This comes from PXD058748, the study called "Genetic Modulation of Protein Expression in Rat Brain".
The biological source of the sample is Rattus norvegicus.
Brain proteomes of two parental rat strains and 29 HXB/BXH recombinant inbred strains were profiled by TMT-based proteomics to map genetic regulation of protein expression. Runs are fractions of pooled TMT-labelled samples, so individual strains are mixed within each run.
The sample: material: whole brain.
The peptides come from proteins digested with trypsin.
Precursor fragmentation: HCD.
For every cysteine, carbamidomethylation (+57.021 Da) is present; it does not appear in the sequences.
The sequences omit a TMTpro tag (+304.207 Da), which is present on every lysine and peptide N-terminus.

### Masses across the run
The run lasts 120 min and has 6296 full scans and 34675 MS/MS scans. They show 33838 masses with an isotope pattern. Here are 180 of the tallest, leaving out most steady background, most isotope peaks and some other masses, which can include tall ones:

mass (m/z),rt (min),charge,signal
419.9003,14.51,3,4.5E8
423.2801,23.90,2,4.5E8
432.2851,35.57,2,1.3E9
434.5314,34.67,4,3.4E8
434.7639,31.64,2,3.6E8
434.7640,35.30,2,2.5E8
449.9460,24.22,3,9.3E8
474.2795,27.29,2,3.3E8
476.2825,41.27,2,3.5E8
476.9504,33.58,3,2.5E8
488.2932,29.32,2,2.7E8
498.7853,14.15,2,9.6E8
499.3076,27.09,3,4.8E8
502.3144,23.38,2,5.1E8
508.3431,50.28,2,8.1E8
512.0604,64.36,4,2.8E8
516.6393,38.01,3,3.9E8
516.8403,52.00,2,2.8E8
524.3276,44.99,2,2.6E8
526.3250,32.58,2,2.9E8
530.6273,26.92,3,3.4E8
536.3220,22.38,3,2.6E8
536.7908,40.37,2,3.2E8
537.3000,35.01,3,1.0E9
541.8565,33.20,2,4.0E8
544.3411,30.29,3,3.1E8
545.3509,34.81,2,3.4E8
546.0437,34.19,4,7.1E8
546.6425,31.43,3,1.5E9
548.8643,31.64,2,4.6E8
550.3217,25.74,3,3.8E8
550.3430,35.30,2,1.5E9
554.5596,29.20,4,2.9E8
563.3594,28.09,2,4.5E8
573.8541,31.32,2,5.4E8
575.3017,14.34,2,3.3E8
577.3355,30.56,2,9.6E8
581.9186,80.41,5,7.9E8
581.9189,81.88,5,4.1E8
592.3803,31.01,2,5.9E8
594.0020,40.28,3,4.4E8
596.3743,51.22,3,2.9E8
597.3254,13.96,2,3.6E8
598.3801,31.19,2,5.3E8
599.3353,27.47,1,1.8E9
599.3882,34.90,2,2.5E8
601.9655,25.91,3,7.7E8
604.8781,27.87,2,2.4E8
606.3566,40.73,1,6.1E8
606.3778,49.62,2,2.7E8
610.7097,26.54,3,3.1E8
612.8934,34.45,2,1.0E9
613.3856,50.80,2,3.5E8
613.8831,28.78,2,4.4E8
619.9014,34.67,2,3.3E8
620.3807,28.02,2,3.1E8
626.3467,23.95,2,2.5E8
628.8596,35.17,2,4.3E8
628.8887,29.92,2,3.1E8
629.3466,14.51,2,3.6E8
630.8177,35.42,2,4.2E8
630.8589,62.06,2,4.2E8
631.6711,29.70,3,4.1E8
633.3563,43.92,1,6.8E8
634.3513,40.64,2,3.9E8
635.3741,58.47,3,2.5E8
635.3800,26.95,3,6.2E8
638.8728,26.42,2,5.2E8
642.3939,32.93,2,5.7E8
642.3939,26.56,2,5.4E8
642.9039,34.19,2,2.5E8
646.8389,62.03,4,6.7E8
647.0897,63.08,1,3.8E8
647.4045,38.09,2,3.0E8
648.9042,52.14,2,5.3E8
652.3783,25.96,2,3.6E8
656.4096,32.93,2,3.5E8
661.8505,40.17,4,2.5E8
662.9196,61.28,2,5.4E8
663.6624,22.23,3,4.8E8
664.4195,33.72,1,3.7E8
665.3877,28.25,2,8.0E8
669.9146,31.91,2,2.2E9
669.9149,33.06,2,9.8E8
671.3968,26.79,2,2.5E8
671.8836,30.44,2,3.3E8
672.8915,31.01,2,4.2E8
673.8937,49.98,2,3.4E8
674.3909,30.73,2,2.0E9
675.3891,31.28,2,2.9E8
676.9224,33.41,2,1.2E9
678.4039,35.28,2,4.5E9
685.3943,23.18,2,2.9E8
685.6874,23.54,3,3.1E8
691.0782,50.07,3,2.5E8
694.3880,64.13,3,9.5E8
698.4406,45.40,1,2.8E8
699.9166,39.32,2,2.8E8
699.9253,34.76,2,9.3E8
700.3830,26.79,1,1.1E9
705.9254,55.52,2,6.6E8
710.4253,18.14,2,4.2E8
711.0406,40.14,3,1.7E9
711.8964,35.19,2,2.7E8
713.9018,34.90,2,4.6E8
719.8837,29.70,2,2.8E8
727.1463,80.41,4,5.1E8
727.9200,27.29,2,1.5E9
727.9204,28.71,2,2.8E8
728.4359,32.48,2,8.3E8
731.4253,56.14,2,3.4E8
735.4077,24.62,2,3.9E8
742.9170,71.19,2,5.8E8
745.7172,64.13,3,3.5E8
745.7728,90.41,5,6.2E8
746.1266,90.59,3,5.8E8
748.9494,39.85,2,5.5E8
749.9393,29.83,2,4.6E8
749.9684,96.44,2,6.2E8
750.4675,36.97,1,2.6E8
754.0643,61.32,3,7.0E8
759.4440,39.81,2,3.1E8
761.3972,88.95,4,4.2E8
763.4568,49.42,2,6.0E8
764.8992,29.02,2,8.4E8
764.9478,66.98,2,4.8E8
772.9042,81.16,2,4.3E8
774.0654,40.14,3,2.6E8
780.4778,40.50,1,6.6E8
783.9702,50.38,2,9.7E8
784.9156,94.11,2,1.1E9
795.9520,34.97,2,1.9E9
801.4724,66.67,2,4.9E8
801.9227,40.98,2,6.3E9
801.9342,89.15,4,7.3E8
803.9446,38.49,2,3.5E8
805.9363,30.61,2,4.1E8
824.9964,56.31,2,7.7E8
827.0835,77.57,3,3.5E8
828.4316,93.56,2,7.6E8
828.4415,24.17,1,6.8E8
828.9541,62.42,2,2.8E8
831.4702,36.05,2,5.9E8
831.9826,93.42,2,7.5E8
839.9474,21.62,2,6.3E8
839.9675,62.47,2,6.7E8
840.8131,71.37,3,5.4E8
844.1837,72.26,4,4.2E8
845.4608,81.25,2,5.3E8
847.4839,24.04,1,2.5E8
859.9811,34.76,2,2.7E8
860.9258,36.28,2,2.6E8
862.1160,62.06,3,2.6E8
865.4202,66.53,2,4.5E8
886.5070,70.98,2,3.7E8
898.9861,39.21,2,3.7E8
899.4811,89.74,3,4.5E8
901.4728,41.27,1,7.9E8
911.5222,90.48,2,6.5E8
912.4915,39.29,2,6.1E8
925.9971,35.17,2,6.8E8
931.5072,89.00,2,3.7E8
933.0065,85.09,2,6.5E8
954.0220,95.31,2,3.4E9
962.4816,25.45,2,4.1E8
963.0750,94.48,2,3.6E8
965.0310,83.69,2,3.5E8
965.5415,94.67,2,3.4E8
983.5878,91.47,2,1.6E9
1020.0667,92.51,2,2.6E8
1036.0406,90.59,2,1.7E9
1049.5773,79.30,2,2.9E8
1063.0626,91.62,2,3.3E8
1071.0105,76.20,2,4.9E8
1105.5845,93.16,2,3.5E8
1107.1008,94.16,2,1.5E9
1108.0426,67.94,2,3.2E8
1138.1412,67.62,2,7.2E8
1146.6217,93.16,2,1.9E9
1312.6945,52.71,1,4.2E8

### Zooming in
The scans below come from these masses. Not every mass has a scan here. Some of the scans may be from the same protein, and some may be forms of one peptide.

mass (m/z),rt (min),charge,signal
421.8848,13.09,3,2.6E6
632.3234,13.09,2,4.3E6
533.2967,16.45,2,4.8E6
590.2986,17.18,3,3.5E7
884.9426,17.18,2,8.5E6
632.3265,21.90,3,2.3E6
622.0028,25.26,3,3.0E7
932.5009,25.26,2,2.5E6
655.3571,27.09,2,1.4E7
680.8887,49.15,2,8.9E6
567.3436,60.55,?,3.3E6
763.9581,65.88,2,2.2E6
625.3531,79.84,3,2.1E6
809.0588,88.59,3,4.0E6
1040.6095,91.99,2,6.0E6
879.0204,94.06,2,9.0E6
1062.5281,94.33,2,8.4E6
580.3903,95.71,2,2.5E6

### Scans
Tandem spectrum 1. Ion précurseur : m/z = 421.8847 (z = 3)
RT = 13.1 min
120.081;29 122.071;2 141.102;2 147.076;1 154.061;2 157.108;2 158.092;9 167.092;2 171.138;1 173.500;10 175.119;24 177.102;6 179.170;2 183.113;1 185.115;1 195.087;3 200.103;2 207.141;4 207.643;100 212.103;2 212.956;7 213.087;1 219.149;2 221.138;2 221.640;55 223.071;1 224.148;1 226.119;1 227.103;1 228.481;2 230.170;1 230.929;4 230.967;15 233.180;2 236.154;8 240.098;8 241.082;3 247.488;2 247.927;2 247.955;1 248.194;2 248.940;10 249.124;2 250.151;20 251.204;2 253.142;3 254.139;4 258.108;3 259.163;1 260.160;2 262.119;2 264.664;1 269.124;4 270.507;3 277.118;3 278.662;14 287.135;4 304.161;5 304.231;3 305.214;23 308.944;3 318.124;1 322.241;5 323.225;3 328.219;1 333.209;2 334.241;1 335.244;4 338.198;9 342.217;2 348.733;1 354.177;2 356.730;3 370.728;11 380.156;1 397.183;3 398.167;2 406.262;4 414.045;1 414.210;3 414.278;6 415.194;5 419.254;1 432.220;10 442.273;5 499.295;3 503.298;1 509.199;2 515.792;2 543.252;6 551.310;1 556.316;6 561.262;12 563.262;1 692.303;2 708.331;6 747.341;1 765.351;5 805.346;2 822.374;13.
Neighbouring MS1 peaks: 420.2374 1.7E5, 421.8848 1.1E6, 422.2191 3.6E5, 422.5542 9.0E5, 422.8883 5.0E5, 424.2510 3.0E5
Best candidate: HGGFEQER
Chance of being right: 0.99
Also possible: -
Peak labels:
- 175.119: y1+ +R
- 304.161: y2+ +E
- 432.220: y3+ +Q
- 561.262: y4+ +E
- 708.331: y5+ +F
- 765.351: y6+ +G
- 822.374: y7+ +G
- 442.273: b1+ +H
- 221.640: b1++
- 499.295: b2+ +G
- 250.151: b2++
- 556.316: b3+ +G
- 278.662: b3++
- 157.108: y1-H2O+
- 158.092: y1-NH3+
- 287.135: y2-NH3+
- 414.210: y3-H2O+
- 415.194: y3-NH3+
- 543.252: y4-H2O+
- 747.341: y6-H2O+
- 805.346: y7-NH3+
- 414.278: a1+
- 240.098: int. EQ-H2O
- 249.124: int. FE-CO
- 258.108: int. EQ
- 262.119: int. GGF
- 277.118: int. FE
- 120.081: Imm-F
- 305.214: tag ion

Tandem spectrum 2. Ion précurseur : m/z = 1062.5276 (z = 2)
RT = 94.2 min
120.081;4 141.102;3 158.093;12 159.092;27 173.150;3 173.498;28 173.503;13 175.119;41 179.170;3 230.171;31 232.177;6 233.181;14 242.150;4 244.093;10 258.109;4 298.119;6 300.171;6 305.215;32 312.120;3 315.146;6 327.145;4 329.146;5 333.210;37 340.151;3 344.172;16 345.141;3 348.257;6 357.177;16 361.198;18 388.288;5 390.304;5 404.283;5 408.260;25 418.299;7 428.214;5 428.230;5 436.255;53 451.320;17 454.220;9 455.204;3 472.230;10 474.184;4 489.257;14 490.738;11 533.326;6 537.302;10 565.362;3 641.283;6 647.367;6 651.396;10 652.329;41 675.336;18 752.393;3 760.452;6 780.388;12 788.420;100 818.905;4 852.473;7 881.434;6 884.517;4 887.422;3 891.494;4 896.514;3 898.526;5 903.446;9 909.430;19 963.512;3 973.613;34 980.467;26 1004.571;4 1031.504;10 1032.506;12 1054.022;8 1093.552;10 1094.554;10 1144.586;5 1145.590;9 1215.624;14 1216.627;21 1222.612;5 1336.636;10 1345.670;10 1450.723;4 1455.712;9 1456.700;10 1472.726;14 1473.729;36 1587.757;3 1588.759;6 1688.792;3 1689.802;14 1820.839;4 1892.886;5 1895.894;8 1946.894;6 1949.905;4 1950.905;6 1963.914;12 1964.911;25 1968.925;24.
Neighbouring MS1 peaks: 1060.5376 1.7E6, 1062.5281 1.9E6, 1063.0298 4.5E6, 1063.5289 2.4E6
Best candidate: MTDQEAIQDLWQWR
Chance of being right: 0.99
Also possible: -
Peak labels:
- 175.119: y1+ +R
- 361.198: y2+ +W
- 489.257: y3+ +Q
- 675.336: y4+ +W
- 788.420: y5+ +L
- 903.446: y6+ +D
- 1031.504: y7+ +Q
- 1144.586: y8+ +I
- 1215.624: y9+ +A
- 1472.726: y11+ +QE
- 1587.757: y12+ +D
- 1688.792: y13+ +T
- 436.255: b1+ +M
- 537.302: b2+ +T
- 652.329: b3+ +D
- 780.388: b4+ +Q
- 909.430: b5+ +E
- 980.467: b6+ +A
- 1093.552: b7+ +I
- 1336.636: b9+ +QD
- 158.093: y1-NH3+
- 344.172: y2-NH3+
- 472.230: y3-NH3+
- 1455.712: y11-NH3+
- 408.260: a1+
- 752.393: a4+
- 881.434: a5+
- 1054.022: precursor-NH3++
- 242.150: int. IQ
- 244.093: int. DQ
- 258.109: int. QE
- 300.171: int. LW
- 315.146: int. WQ
- 329.146: int. QEA
- 345.141: int. TDQ
- 357.177: int. IQD
- 428.214: int. AIQD
- 428.230: int. LWQ
- 474.184: int. TDQE
- 159.092: Imm-W
- 305.215: tag ion
- 1032.506: y7+ M+1
- 1094.554: b7+ M+1
- 1216.627: y9+ M+1
- 1588.759: y12+ M+1

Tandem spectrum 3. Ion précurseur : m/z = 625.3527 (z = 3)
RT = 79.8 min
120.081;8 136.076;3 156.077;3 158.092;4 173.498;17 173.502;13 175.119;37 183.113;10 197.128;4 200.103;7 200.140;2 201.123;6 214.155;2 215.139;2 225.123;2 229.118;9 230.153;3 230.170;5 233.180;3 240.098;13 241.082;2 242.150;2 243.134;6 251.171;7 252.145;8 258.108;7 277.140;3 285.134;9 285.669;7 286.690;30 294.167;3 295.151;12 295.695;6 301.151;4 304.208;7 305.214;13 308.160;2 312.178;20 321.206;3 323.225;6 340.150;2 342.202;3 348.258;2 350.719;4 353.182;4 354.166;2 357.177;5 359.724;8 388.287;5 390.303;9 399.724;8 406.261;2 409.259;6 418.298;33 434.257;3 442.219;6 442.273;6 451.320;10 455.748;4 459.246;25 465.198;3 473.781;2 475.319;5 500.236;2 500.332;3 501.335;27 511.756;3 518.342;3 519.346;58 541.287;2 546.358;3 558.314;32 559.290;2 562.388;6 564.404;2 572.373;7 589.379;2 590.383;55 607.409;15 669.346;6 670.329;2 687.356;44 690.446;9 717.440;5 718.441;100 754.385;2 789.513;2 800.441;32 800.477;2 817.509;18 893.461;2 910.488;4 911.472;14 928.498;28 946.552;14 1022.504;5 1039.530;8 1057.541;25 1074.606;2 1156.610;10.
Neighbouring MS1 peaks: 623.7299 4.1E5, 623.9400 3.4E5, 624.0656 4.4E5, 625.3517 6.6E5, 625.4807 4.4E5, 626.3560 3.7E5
Best candidate: LTAQVEQLEVFHR
Chance of being right: 0.99
Also possible: -
Peak labels:
- 175.119: y1+ +R
- 312.178: y2+ +H
- 459.246: y3+ +F
- 558.314: y4+ +V
- 687.356: y5+ +E
- 800.441: y6+ +L
- 928.498: y7+ +Q
- 1057.541: y8+ +E
- 1156.610: y9+ +V
- 418.298: b1+ +L
- 519.346: b2+ +T
- 590.383: b3+ +A
- 718.441: b4+ +Q
- 817.509: b5+ +V
- 946.552: b6+ +E
- 1074.606: b7+ +Q
- 158.092: y1-NH3+
- 294.167: y2-H2O+
- 295.151: y2-NH3+
- 442.219: y3-NH3+
- 541.287: y4-NH3+
- 669.346: y5-H2O+
- 670.329: y5-NH3+
- 910.488: y7-H2O+
- 911.472: y7-NH3+
- 455.748: y7-H2O++
- 1039.530: y8-H2O+
- 501.335: b2-H2O+
- 572.373: b3-H2O+
- 800.477: b5-NH3+
- 390.303: a1+
- 562.388: a3+
- 690.446: a4+
- 789.513: a5+
- 200.103: int. AQ
- 201.123: int. VE-CO
- 214.155: int. QL-CO
- 215.139: int. LE-CO
- 225.123: int. LE-H2O
- 229.118: int. VE
- 240.098: int. EQ-H2O
- 242.150: int. QL
- 243.134: int. LE
- 258.108: int. EQ
- 285.134: int. FH
- 301.151: int. TAQ
- 342.202: int. LEV
- 357.177: int. QVE
- 500.236: int. EQLE
- 120.081: Imm-F
- 305.214: tag ion

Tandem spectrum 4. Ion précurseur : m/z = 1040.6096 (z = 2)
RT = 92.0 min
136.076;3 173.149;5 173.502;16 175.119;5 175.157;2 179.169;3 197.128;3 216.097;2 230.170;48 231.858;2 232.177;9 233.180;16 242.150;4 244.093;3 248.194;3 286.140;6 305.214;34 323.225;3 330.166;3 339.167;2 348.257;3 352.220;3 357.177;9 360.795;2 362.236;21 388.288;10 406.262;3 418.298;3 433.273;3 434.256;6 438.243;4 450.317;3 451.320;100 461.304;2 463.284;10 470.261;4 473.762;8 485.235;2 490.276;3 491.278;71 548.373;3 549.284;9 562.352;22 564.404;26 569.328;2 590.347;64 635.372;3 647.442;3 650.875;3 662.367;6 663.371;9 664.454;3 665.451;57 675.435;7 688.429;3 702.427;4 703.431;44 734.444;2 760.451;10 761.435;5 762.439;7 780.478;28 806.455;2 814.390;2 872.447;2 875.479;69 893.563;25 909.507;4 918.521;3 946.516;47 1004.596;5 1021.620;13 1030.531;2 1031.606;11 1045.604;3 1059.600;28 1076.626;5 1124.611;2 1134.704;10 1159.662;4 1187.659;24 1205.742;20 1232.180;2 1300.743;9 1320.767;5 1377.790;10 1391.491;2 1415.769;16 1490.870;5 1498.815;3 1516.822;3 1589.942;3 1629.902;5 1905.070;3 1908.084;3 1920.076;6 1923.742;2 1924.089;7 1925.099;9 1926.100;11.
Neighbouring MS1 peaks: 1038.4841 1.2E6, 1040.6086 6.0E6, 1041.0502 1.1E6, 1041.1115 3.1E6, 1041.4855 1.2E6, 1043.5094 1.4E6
Best candidate: GEVLGDALQLDTLK
Chance of being right: 0.99
Also possible: -
Peak labels:
- 451.320: y1+ +K
- 564.404: y2+ +L
- 665.451: y3+ +T
- 780.478: y4+ +D
- 893.563: y5+ +L
- 1021.620: y6+ +Q
- 1134.704: y7+ +L
- 1205.742: y8+ +A
- 1320.767: y9+ +D
- 1377.790: y10+ +G
- 1490.870: y11+ +L
- 1589.942: y12+ +V
- 362.236: b1+ +G
- 491.278: b2+ +E
- 590.347: b3+ +V
- 703.431: b4+ +L
- 760.451: b5+ +G
- 875.479: b6+ +D
- 946.516: b7+ +A
- 1059.600: b8+ +L
- 1187.659: b9+ +Q
- 1300.743: b10+ +L
- 1415.769: b11+ +D
- 1516.822: b12+ +T
- 1629.902: b13+ +L
- 647.442: y3-H2O+
- 1004.596: y6-NH3+
- 1498.815: b12-H2O+
- 463.284: a2+
- 562.352: a3+
- 675.435: a4+
- 918.521: a7+
- 1159.662: a9+
- 1031.606: precursor-H2O++
- 242.150: int. LQ
- 244.093: int. GDA
- 286.140: int. LGD
- 330.166: int. LDT
- 357.177: int. QLD
- 470.261: int. LQLD
- 305.214: tag ion

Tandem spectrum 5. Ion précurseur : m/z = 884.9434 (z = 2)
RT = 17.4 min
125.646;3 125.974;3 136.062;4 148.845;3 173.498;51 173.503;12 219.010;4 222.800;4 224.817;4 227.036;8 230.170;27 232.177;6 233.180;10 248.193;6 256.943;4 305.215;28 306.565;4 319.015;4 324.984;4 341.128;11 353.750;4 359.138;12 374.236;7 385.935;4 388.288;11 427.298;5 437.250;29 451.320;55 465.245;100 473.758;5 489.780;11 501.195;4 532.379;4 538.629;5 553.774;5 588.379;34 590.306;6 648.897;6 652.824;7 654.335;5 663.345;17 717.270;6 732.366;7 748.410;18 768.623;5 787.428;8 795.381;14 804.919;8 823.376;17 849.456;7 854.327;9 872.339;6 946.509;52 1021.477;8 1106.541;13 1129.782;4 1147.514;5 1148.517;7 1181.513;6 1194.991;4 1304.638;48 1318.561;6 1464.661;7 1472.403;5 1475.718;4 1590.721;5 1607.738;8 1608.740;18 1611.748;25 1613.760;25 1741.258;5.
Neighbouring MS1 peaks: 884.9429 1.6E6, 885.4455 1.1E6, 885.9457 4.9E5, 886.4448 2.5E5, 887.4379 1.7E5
Best candidate: CPTCPTCHK
Chance of being right: 0.99
Also possible: -
Peak labels:
- 451.320: y1+ +K
- 588.379: y2+ +H
- 748.410: y3+ +C
- 849.456: y4+ +T
- 946.509: y5+ +P
- 473.758: y5++
- 1106.541: y6+ +C
- 553.774: y6++
- 1304.638: y8+ +PT
- 652.824: y8++
- 465.245: b1+ +C
- 663.345: b3+ +PT
- 823.376: b4+ +C
- 1021.477: b6+ +PT
- 1181.513: b7+ +C
- 1318.561: b8+ +H
- 437.250: a1+
- 795.381: a4+
- 341.128: int. PTC-H2O
- 359.138: int. PTC
- 717.270: int. PTCPTC
- 305.215: tag ion

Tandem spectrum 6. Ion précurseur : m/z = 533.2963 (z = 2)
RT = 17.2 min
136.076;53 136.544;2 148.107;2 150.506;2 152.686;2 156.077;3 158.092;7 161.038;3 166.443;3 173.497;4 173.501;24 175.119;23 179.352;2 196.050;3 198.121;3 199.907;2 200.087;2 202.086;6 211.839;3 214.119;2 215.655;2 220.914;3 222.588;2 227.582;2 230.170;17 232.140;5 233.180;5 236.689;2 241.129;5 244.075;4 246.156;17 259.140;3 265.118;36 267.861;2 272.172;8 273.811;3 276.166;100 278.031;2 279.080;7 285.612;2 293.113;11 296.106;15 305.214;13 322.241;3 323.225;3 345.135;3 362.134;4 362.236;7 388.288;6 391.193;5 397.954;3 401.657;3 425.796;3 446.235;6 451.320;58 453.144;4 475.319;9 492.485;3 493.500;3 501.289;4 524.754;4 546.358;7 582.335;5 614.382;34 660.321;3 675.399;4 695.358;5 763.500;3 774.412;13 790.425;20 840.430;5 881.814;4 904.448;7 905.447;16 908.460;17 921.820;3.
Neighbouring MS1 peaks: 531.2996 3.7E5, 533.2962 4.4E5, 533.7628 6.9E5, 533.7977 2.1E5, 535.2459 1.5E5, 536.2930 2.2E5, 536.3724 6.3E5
Best candidate: GLAEDTR
Chance of being right: 0.95
Also possible: -
Peak labels:
- 175.119: y1+ +R
- 276.166: y2+ +T
- 391.193: y3+ +D
- 362.236: b1+ +G
- 475.319: b2+ +L
- 546.358: b3+ +A
- 675.399: b4+ +E
- 790.425: b5+ +D
- 158.092: y1-NH3+
- 259.140: y2-NH3+
- 305.214: tag ion

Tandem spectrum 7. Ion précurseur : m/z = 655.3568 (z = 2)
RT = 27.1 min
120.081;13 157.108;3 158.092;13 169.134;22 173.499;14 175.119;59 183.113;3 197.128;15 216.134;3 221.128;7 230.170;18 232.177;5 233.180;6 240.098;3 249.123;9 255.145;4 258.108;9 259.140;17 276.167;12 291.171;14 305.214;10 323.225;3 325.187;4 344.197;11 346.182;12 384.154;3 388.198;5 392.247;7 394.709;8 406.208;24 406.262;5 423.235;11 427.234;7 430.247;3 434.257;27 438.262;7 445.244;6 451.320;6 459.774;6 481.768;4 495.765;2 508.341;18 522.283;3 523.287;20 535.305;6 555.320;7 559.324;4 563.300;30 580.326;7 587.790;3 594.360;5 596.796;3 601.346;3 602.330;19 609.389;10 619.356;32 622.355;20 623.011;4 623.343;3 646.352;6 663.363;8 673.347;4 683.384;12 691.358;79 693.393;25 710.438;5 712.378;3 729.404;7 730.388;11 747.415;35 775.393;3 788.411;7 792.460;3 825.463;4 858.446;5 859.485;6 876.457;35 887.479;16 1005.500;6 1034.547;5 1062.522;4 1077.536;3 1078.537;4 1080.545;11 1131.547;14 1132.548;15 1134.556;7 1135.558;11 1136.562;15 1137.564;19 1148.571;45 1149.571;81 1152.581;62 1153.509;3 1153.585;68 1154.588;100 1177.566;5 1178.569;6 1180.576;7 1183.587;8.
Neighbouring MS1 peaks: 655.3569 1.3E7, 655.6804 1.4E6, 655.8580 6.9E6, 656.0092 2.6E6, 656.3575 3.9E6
Best candidate: EEQPVFTR
Chance of being right: 0.99
Also possible: -
Peak labels:
- 175.119: y1+ +R
- 276.167: y2+ +T
- 423.235: y3+ +F
- 619.356: y5+ +PV
- 747.415: y6+ +Q
- 876.457: y7+ +E
- 434.257: b1+ +E
- 563.300: b2+ +E
- 691.358: b3+ +Q
- 788.411: b4+ +P
- 887.479: b5+ +V
- 1034.547: b6+ +F
- 157.108: y1-H2O+
- 158.092: y1-NH3+
- 259.140: y2-NH3+
- 406.208: y3-NH3+
- 601.346: y5-H2O+
- 602.330: y5-NH3+
- 729.404: y6-H2O+
- 730.388: y6-NH3+
- 858.446: y7-H2O+
- 673.347: b3-H2O+
- 406.262: a1+
- 535.305: a2+
- 663.363: a3+
- 859.485: a5+
- 646.352: precursor-H2O++
- 325.187: int. QPV
- 344.197: int. PVF
- 445.244: int. PVFT
- 120.081: Imm-F
- 305.214: tag ion

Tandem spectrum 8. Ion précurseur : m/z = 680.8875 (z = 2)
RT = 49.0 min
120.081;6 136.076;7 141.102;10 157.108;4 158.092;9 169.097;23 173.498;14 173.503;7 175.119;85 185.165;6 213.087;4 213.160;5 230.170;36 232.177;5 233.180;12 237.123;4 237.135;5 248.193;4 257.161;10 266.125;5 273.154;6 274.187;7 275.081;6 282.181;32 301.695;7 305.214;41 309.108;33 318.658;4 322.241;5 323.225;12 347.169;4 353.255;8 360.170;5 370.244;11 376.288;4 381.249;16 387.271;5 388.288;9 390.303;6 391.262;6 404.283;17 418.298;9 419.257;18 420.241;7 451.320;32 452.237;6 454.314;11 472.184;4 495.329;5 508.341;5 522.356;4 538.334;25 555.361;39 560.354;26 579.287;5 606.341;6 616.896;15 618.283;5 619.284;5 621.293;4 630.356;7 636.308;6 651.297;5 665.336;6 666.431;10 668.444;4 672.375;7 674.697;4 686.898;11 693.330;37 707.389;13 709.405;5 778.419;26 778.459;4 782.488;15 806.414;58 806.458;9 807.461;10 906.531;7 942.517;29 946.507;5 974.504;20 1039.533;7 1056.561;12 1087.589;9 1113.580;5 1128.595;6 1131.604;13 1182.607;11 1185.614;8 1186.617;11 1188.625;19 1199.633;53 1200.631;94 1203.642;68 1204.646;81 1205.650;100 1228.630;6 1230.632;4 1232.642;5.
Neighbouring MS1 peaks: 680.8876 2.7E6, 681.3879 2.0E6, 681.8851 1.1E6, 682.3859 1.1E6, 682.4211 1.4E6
Best candidate: NCGGIPALVR
Chance of being right: 0.99
Also possible: -
Peak labels:
- 175.119: y1+ +R
- 274.187: y2+ +V
- 387.271: y3+ +L
- 555.361: y5+ +PA
- 668.444: y6+ +I
- 782.488: y8+ +GG
- 942.517: y9+ +C
- 419.257: b1+ +N
- 579.287: b2+ +C
- 636.308: b3+ +G
- 693.330: b4+ +G
- 806.414: b5+ +I
- 974.504: b7+ +PA
- 1087.589: b8+ +L
- 157.108: y1-H2O+
- 158.092: y1-NH3+
- 257.161: y2-NH3+
- 370.244: y3-NH3+
- 538.334: y5-NH3+
- 619.284: b3-NH3+
- 391.262: a1+
- 665.336: a4+
- 778.419: a5+
- 946.507: a7+
- 672.375: precursor-NH3++
- 275.081: int. CGG
- 282.181: int. IPA
- 381.249: int. PALV
- 305.214: tag ion

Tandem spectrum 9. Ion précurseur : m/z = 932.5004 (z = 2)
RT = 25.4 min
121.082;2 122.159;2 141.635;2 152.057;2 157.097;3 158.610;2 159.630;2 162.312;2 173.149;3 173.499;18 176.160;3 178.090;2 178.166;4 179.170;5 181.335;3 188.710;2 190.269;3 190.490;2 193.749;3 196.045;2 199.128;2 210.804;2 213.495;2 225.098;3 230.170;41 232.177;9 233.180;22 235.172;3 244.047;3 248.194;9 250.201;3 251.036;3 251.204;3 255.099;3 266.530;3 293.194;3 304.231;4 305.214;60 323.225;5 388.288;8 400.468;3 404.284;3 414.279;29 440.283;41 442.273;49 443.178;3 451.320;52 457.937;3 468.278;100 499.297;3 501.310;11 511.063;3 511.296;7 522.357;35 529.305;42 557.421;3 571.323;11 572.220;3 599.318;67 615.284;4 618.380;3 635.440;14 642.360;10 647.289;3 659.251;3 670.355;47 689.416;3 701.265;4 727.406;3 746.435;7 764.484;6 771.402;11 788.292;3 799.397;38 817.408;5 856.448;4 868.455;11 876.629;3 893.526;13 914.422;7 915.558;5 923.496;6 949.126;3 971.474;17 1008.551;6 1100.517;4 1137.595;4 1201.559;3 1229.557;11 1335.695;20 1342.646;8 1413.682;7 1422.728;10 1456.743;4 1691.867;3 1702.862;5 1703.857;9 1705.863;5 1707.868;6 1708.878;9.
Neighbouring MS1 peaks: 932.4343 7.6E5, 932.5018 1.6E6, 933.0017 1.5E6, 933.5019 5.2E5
Best candidate: HSPTEDEEIAK
Chance of being right: 0.99
Also possible: -
Peak labels:
- 451.320: y1+ +K
- 522.357: y2+ +A
- 635.440: y3+ +I
- 764.484: y4+ +E
- 893.526: y5+ +E
- 1008.551: y6+ +D
- 1137.595: y7+ +E
- 1335.695: y9+ +PT
- 1422.728: y10+ +S
- 442.273: b1+ +H
- 529.305: b2+ +S
- 727.406: b4+ +PT
- 856.448: b5+ +E
- 971.474: b6+ +D
- 1100.517: b7+ +E
- 1229.557: b8+ +E
- 615.284: b8++
- 1342.646: b9+ +I
- 1413.682: b10+ +A
- 511.296: b2-H2O+
- 414.279: a1+
- 501.310: a2+
- 1201.559: a8+
- 923.496: precursor-H2O++
- 443.178: int. PTED
- 572.220: int. PTEDE
- 701.265: int. PTEDEE
- 305.214: tag ion

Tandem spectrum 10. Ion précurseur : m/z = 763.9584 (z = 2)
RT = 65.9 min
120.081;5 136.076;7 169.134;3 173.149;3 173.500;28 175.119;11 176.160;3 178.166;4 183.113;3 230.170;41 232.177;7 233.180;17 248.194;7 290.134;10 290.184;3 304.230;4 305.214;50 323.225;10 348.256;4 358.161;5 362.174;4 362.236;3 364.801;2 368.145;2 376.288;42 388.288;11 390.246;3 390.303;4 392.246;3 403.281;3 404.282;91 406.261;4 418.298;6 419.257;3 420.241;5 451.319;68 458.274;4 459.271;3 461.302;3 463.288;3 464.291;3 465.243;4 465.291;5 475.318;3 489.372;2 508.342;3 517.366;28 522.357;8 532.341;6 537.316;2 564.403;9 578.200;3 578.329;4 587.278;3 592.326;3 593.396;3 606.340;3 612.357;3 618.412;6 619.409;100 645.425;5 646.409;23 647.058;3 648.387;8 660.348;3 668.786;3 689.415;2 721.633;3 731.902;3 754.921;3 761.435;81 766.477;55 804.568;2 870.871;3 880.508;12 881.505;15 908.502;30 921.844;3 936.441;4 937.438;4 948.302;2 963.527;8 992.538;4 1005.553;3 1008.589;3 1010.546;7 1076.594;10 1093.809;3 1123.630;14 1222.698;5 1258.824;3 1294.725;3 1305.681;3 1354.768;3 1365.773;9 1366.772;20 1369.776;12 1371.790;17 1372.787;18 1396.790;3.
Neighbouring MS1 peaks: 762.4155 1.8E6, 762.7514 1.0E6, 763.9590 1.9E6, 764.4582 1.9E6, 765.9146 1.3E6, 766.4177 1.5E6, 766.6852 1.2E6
Best candidate: VIEDFPAK
Chance of being right: 0.99
Also possible: -
Peak labels:
- 451.319: y1+ +K
- 522.357: y2+ +A
- 619.409: y3+ +P
- 766.477: y4+ +F
- 881.505: y5+ +D
- 1010.546: y6+ +E
- 1123.630: y7+ +I
- 404.282: b1+ +V
- 517.366: b2+ +I
- 646.409: b3+ +E
- 761.435: b4+ +D
- 908.502: b5+ +F
- 1005.553: b6+ +P
- 1076.594: b7+ +A
- 992.538: y6-H2O+
- 376.288: a1+
- 489.372: a2+
- 618.412: a3+
- 880.508: a5+
- 358.161: int. IED
- 120.081: Imm-F
- 305.214: tag ion

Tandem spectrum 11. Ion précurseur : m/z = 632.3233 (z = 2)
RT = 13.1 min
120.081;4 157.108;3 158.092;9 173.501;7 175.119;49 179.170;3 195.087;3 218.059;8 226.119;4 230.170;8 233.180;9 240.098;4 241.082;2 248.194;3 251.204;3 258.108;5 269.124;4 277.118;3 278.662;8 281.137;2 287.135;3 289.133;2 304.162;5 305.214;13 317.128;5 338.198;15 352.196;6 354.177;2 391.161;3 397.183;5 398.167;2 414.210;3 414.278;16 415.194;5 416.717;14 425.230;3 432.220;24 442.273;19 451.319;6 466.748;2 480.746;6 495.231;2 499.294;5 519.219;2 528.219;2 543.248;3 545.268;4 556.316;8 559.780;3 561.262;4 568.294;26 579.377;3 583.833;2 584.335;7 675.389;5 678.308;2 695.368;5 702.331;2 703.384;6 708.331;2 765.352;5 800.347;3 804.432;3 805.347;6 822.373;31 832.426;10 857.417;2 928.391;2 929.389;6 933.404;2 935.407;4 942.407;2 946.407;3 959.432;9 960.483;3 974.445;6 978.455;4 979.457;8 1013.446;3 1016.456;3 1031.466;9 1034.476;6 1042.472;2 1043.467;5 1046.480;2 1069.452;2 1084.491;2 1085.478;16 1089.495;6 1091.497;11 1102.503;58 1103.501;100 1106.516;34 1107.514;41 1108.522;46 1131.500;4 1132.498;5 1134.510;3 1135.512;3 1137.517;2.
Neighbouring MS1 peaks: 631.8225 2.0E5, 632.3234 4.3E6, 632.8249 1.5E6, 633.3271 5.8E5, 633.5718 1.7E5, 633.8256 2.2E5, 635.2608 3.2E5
Same neutral mass as scan 1, at another charge and at about the same time. Recurring here: that scan's b3+, y1+, y2+, y3+, y4+, y5+, y6+ and y7+.
Best candidate: HGGFEQER
Chance of being right: 0.99
Also possible: -
Peak labels:
- 175.119: y1+ +R
- 304.162: y2+ +E
- 432.220: y3+ +Q
- 561.262: y4+ +E
- 281.137: y4++
- 708.331: y5+ +F
- 765.352: y6+ +G
- 822.373: y7+ +G
- 442.273: b1+ +H
- 499.294: b2+ +G
- 556.316: b3+ +G
- 703.384: b4+ +F
- 352.196: b4++
- 832.426: b5+ +E
- 416.717: b5++
- 960.483: b6+ +Q
- 480.746: b6++
- 545.268: b7++ +E
- 157.108: y1-H2O+
- 158.092: y1-NH3+
- 287.135: y2-NH3+
- 414.210: y3-H2O+
- 415.194: y3-NH3+
- 543.248: y4-H2O+
- 805.347: y7-NH3+
- 414.278: a1+
- 675.389: a4+
- 804.432: a5+
- 391.161: int. GGFE
- 120.081: Imm-F
- 305.214: tag ion

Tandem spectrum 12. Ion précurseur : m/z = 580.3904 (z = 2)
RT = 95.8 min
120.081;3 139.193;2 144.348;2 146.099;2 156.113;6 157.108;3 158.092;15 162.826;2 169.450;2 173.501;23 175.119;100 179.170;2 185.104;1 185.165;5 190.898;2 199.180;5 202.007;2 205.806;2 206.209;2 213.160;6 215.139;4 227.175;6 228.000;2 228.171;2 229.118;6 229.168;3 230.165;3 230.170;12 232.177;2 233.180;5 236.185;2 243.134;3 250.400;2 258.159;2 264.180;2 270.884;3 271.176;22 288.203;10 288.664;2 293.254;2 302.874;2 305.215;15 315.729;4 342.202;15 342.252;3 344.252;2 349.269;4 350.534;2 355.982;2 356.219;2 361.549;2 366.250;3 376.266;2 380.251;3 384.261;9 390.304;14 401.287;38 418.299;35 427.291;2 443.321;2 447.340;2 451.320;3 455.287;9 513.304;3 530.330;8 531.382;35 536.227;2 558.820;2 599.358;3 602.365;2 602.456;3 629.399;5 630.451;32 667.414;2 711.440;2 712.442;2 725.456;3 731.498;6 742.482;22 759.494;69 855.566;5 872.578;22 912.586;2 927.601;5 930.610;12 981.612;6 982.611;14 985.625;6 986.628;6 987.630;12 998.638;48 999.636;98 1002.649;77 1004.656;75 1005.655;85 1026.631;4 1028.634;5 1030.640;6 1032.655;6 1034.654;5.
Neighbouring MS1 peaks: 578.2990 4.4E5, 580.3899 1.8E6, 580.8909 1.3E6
Best candidate: ILVELLR
Chance of being right: 0.75
Also possible: LLVELIR (confidence 0.05); LLVEILR (confidence 0.05)
I/L variants: identical fragment masses.
Peak labels (first sequence):
- 175.119: y1+ +R
- 288.203: y2+ +L
- 401.287: y3+ +L
- 530.330: y4+ +E
- 629.399: y5+ +V
- 742.482: y6+ +L
- 418.299: b1+ +I
- 531.382: b2+ +L
- 630.451: b3+ +V
- 759.494: b4+ +E
- 872.578: b5+ +L
- 157.108: y1-H2O+
- 158.092: y1-NH3+
- 271.176: y2-NH3+
- 384.261: y3-NH3+
- 513.304: y4-NH3+
- 725.456: y6-NH3+
- 390.304: a1+
- 602.456: a3+
- 731.498: a4+
- 342.202: int. LVE
- 356.219: int. ELL
- 455.287: int. LVEL
- 305.215: tag ion

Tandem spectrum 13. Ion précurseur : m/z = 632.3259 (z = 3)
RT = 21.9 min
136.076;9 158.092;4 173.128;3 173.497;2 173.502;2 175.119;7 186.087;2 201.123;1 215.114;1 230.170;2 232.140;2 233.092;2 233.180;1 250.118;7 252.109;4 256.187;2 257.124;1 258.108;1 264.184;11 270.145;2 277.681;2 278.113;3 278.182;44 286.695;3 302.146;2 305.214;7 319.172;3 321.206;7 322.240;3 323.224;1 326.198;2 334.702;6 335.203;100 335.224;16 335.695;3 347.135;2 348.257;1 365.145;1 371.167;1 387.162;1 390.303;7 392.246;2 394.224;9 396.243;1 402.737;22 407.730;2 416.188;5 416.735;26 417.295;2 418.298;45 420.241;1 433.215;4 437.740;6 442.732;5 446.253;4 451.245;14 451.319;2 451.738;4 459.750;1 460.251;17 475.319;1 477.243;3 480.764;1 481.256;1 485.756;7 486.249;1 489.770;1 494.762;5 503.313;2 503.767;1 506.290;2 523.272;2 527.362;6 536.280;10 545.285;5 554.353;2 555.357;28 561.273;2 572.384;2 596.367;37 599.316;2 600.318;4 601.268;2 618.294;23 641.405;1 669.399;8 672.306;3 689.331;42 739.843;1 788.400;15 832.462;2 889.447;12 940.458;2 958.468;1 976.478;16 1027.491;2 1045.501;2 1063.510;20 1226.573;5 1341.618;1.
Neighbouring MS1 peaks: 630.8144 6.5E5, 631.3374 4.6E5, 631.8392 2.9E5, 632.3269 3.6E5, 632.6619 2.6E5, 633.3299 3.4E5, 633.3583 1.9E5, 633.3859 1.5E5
Best candidate: LHNYSSTVAGQNSGR
Chance of being right: 0.99
Also possible: -
Peak labels:
- 175.119: y1+ +R
- 232.140: y2+ +G
- 319.172: y3+ +S
- 433.215: y4+ +N
- 561.273: y5+ +Q
- 618.294: y6+ +G
- 689.331: y7+ +A
- 788.400: y8+ +V
- 889.447: y9+ +T
- 976.478: y10+ +S
- 1063.510: y11+ +S
- 1226.573: y12+ +Y
- 418.298: b1+ +L
- 555.357: b2+ +H
- 278.182: b2++
- 669.399: b3+ +N
- 335.203: b3++
- 832.462: b4+ +Y
- 416.735: b4++
- 460.251: b5++ +S
- 503.767: b6++ +S
- 158.092: y1-NH3+
- 215.114: y2-NH3+
- 302.146: y3-NH3+
- 416.188: y4-NH3+
- 601.268: y6-NH3+
- 672.306: y7-NH3+
- 958.468: y10-H2O+
- 1045.501: y11-H2O+
- 326.198: b3-H2O++
- 407.730: b4-H2O++
- 451.245: b5-H2O++
- 451.738: b5-NH3++
- 494.762: b6-H2O++
- 545.285: b7-H2O++
- 390.303: a1+
- 527.362: a2+
- 641.405: a3+
- 173.128: int. TV-CO
- 186.087: int. GQ
- 201.123: int. TV
- 250.118: int. NY-CO
- 252.109: int. HN
- 257.124: int. AGQ
- 278.113: int. NY
- 347.135: int. NYS-H2O
- 365.145: int. NYS
- 371.167: int. AGQN
- 387.162: int. GQNS
- 136.076: Imm-Y
- 305.214: tag ion

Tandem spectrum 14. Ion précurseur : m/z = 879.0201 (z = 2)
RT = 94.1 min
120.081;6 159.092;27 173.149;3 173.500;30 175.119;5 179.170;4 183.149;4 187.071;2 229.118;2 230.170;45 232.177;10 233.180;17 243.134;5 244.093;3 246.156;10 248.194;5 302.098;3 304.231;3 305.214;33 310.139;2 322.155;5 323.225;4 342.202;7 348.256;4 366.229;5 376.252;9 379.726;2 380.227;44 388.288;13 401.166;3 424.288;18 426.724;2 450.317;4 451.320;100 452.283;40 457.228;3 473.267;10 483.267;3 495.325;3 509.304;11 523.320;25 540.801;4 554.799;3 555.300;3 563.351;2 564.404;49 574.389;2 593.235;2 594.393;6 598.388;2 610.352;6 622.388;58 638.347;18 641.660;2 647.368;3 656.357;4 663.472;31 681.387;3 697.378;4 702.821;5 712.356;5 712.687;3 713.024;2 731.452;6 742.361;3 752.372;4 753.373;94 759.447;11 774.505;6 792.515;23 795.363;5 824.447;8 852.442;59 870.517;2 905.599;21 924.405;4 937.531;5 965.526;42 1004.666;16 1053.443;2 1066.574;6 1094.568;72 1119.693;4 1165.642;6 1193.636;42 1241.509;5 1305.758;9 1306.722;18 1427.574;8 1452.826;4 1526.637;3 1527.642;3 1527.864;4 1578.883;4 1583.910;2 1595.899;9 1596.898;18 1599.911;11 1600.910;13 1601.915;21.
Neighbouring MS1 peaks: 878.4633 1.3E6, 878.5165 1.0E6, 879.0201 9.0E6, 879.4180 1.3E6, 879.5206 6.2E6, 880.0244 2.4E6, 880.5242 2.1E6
Best candidate: FGEDVLEVIK
Chance of being right: 0.99
Also possible: -
Peak labels:
- 451.320: y1+ +K
- 564.404: y2+ +I
- 663.472: y3+ +V
- 792.515: y4+ +E
- 905.599: y5+ +L
- 1004.666: y6+ +V
- 1119.693: y7+ +D
- 1305.758: y9+ +GE
- 452.283: b1+ +F
- 509.304: b2+ +G
- 638.347: b3+ +E
- 753.373: b4+ +D
- 852.442: b5+ +V
- 965.526: b6+ +L
- 1094.568: b7+ +E
- 1193.636: b8+ +V
- 1306.722: b9+ +I
- 774.505: y4-H2O+
- 424.288: a1+
- 610.352: a3+
- 824.447: a5+
- 937.531: a6+
- 1066.574: a7+
- 1165.642: a8+
- 187.071: int. GE
- 229.118: int. EV
- 243.134: int. LE
- 302.098: int. GED
- 342.202: int. VLE
- 401.166: int. GEDV
- 457.228: int. EDVL
- 120.081: Imm-F
- 305.214: tag ion

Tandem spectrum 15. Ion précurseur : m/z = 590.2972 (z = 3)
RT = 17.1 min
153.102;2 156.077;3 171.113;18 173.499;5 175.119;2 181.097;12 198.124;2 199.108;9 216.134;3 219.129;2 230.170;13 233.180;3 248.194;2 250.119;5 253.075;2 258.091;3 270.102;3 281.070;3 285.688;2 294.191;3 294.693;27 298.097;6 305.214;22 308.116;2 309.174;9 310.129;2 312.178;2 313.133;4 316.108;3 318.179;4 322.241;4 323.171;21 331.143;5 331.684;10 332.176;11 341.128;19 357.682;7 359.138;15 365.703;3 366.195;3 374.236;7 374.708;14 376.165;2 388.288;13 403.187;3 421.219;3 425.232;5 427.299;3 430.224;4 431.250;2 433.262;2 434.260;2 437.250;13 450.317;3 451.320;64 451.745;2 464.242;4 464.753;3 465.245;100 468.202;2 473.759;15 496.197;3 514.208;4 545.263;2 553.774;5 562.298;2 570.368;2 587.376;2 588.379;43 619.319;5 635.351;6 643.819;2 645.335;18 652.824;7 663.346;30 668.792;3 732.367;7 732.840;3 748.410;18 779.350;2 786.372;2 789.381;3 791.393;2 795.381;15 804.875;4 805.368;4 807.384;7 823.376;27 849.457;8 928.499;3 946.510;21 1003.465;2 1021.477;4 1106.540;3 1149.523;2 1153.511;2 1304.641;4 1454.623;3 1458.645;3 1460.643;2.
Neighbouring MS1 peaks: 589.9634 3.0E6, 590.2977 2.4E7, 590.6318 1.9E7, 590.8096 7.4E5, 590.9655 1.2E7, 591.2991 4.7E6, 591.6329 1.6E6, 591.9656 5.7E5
Same neutral mass as scan 5, in a different charge state and at about the same time. The peaks in common include that scan's y3+, y4+, y5+, y5++, y6+, y6++, y8+ and y8++.
Best candidate: CPTCPTCHK
Chance of being right: 0.99
Also possible: -
Peak labels:
- 451.320: y1+ +K
- 588.379: y2+ +H
- 294.693: y2++
- 748.410: y3+ +C
- 374.708: y3++
- 849.457: y4+ +T
- 425.232: y4++
- 946.510: y5+ +P
- 473.759: y5++
- 1106.540: y6+ +C
- 553.774: y6++
- 1304.641: y8+ +PT
- 652.824: y8++
- 465.245: b1+ +C
- 562.298: b2+ +P
- 663.346: b3+ +T
- 823.376: b4+ +C
- 1021.477: b6+ +PT
- 570.368: y2-H2O+
- 366.195: y3-NH3++
- 928.499: y5-H2O+
- 464.753: y5-H2O++
- 545.263: y6-NH3++
- 643.819: y8-H2O++
- 645.335: b3-H2O+
- 805.368: b4-H2O+
- 1003.465: b6-H2O+
- 437.250: a1+
- 635.351: a3+
- 795.381: a4+
- 171.113: int. PT-CO
- 181.097: int. PT-H2O
- 199.108: int. PT
- 258.091: int. CP
- 270.102: int. CH-CO
- 298.097: int. CH
- 341.128: int. PTC-H2O
- 359.138: int. PTC
- 496.197: int. PTCH
- 305.214: tag ion

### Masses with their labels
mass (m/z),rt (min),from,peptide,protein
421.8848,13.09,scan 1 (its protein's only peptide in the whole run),HGGFEQER,Gsdme (rests on one peptide)
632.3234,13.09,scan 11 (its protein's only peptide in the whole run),HGGFEQER,Gsdme (rests on one peptide)
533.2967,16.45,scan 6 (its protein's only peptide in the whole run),GLAEDTR,Phf6 (rests on one peptide)
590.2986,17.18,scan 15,CPTCPTCHK,Igh-1a
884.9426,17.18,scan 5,CPTCPTCHK,Igh-1a
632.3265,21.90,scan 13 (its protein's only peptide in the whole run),LHNYSSTVAGQNSGR,Grin2b (rests on one peptide)
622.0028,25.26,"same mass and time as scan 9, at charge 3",HSPTEDEEIAK,Map1b
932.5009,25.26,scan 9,HSPTEDEEIAK,Map1b
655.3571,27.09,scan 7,EEQPVFTR,Prrc2c
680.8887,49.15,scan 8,NCGGIPALVR,a variant or close relative of Pkp4
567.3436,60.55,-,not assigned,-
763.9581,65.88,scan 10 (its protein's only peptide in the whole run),VIEDFPAK,Smpd4 (rests on one peptide)
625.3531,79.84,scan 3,LTAQVEQLEVFHR,Numa1
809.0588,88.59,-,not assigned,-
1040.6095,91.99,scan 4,GEVLGDALQLDTLK,Numa1
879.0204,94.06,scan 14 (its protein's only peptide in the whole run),FGEDVLEVIK,Dock7 (rests on one peptide)
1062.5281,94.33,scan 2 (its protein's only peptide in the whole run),MTDQEAIQDLWQWR,Npm1 (rests on one peptide)
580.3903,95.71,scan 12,ILVELLR (I or L uncertain),Pkp4

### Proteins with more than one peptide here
- Scans 3 and 4: 2 peptides of Nuclear mitotic apparatus protein 1 (Numa1, F1LW91). These scans cover residues 404-417 and 1527-1539 of its 2106 residues.
- Scans 8 and 12: 2 peptides of Plakophilin 4 (Pkp4, F1M2K6) or of its close relatives.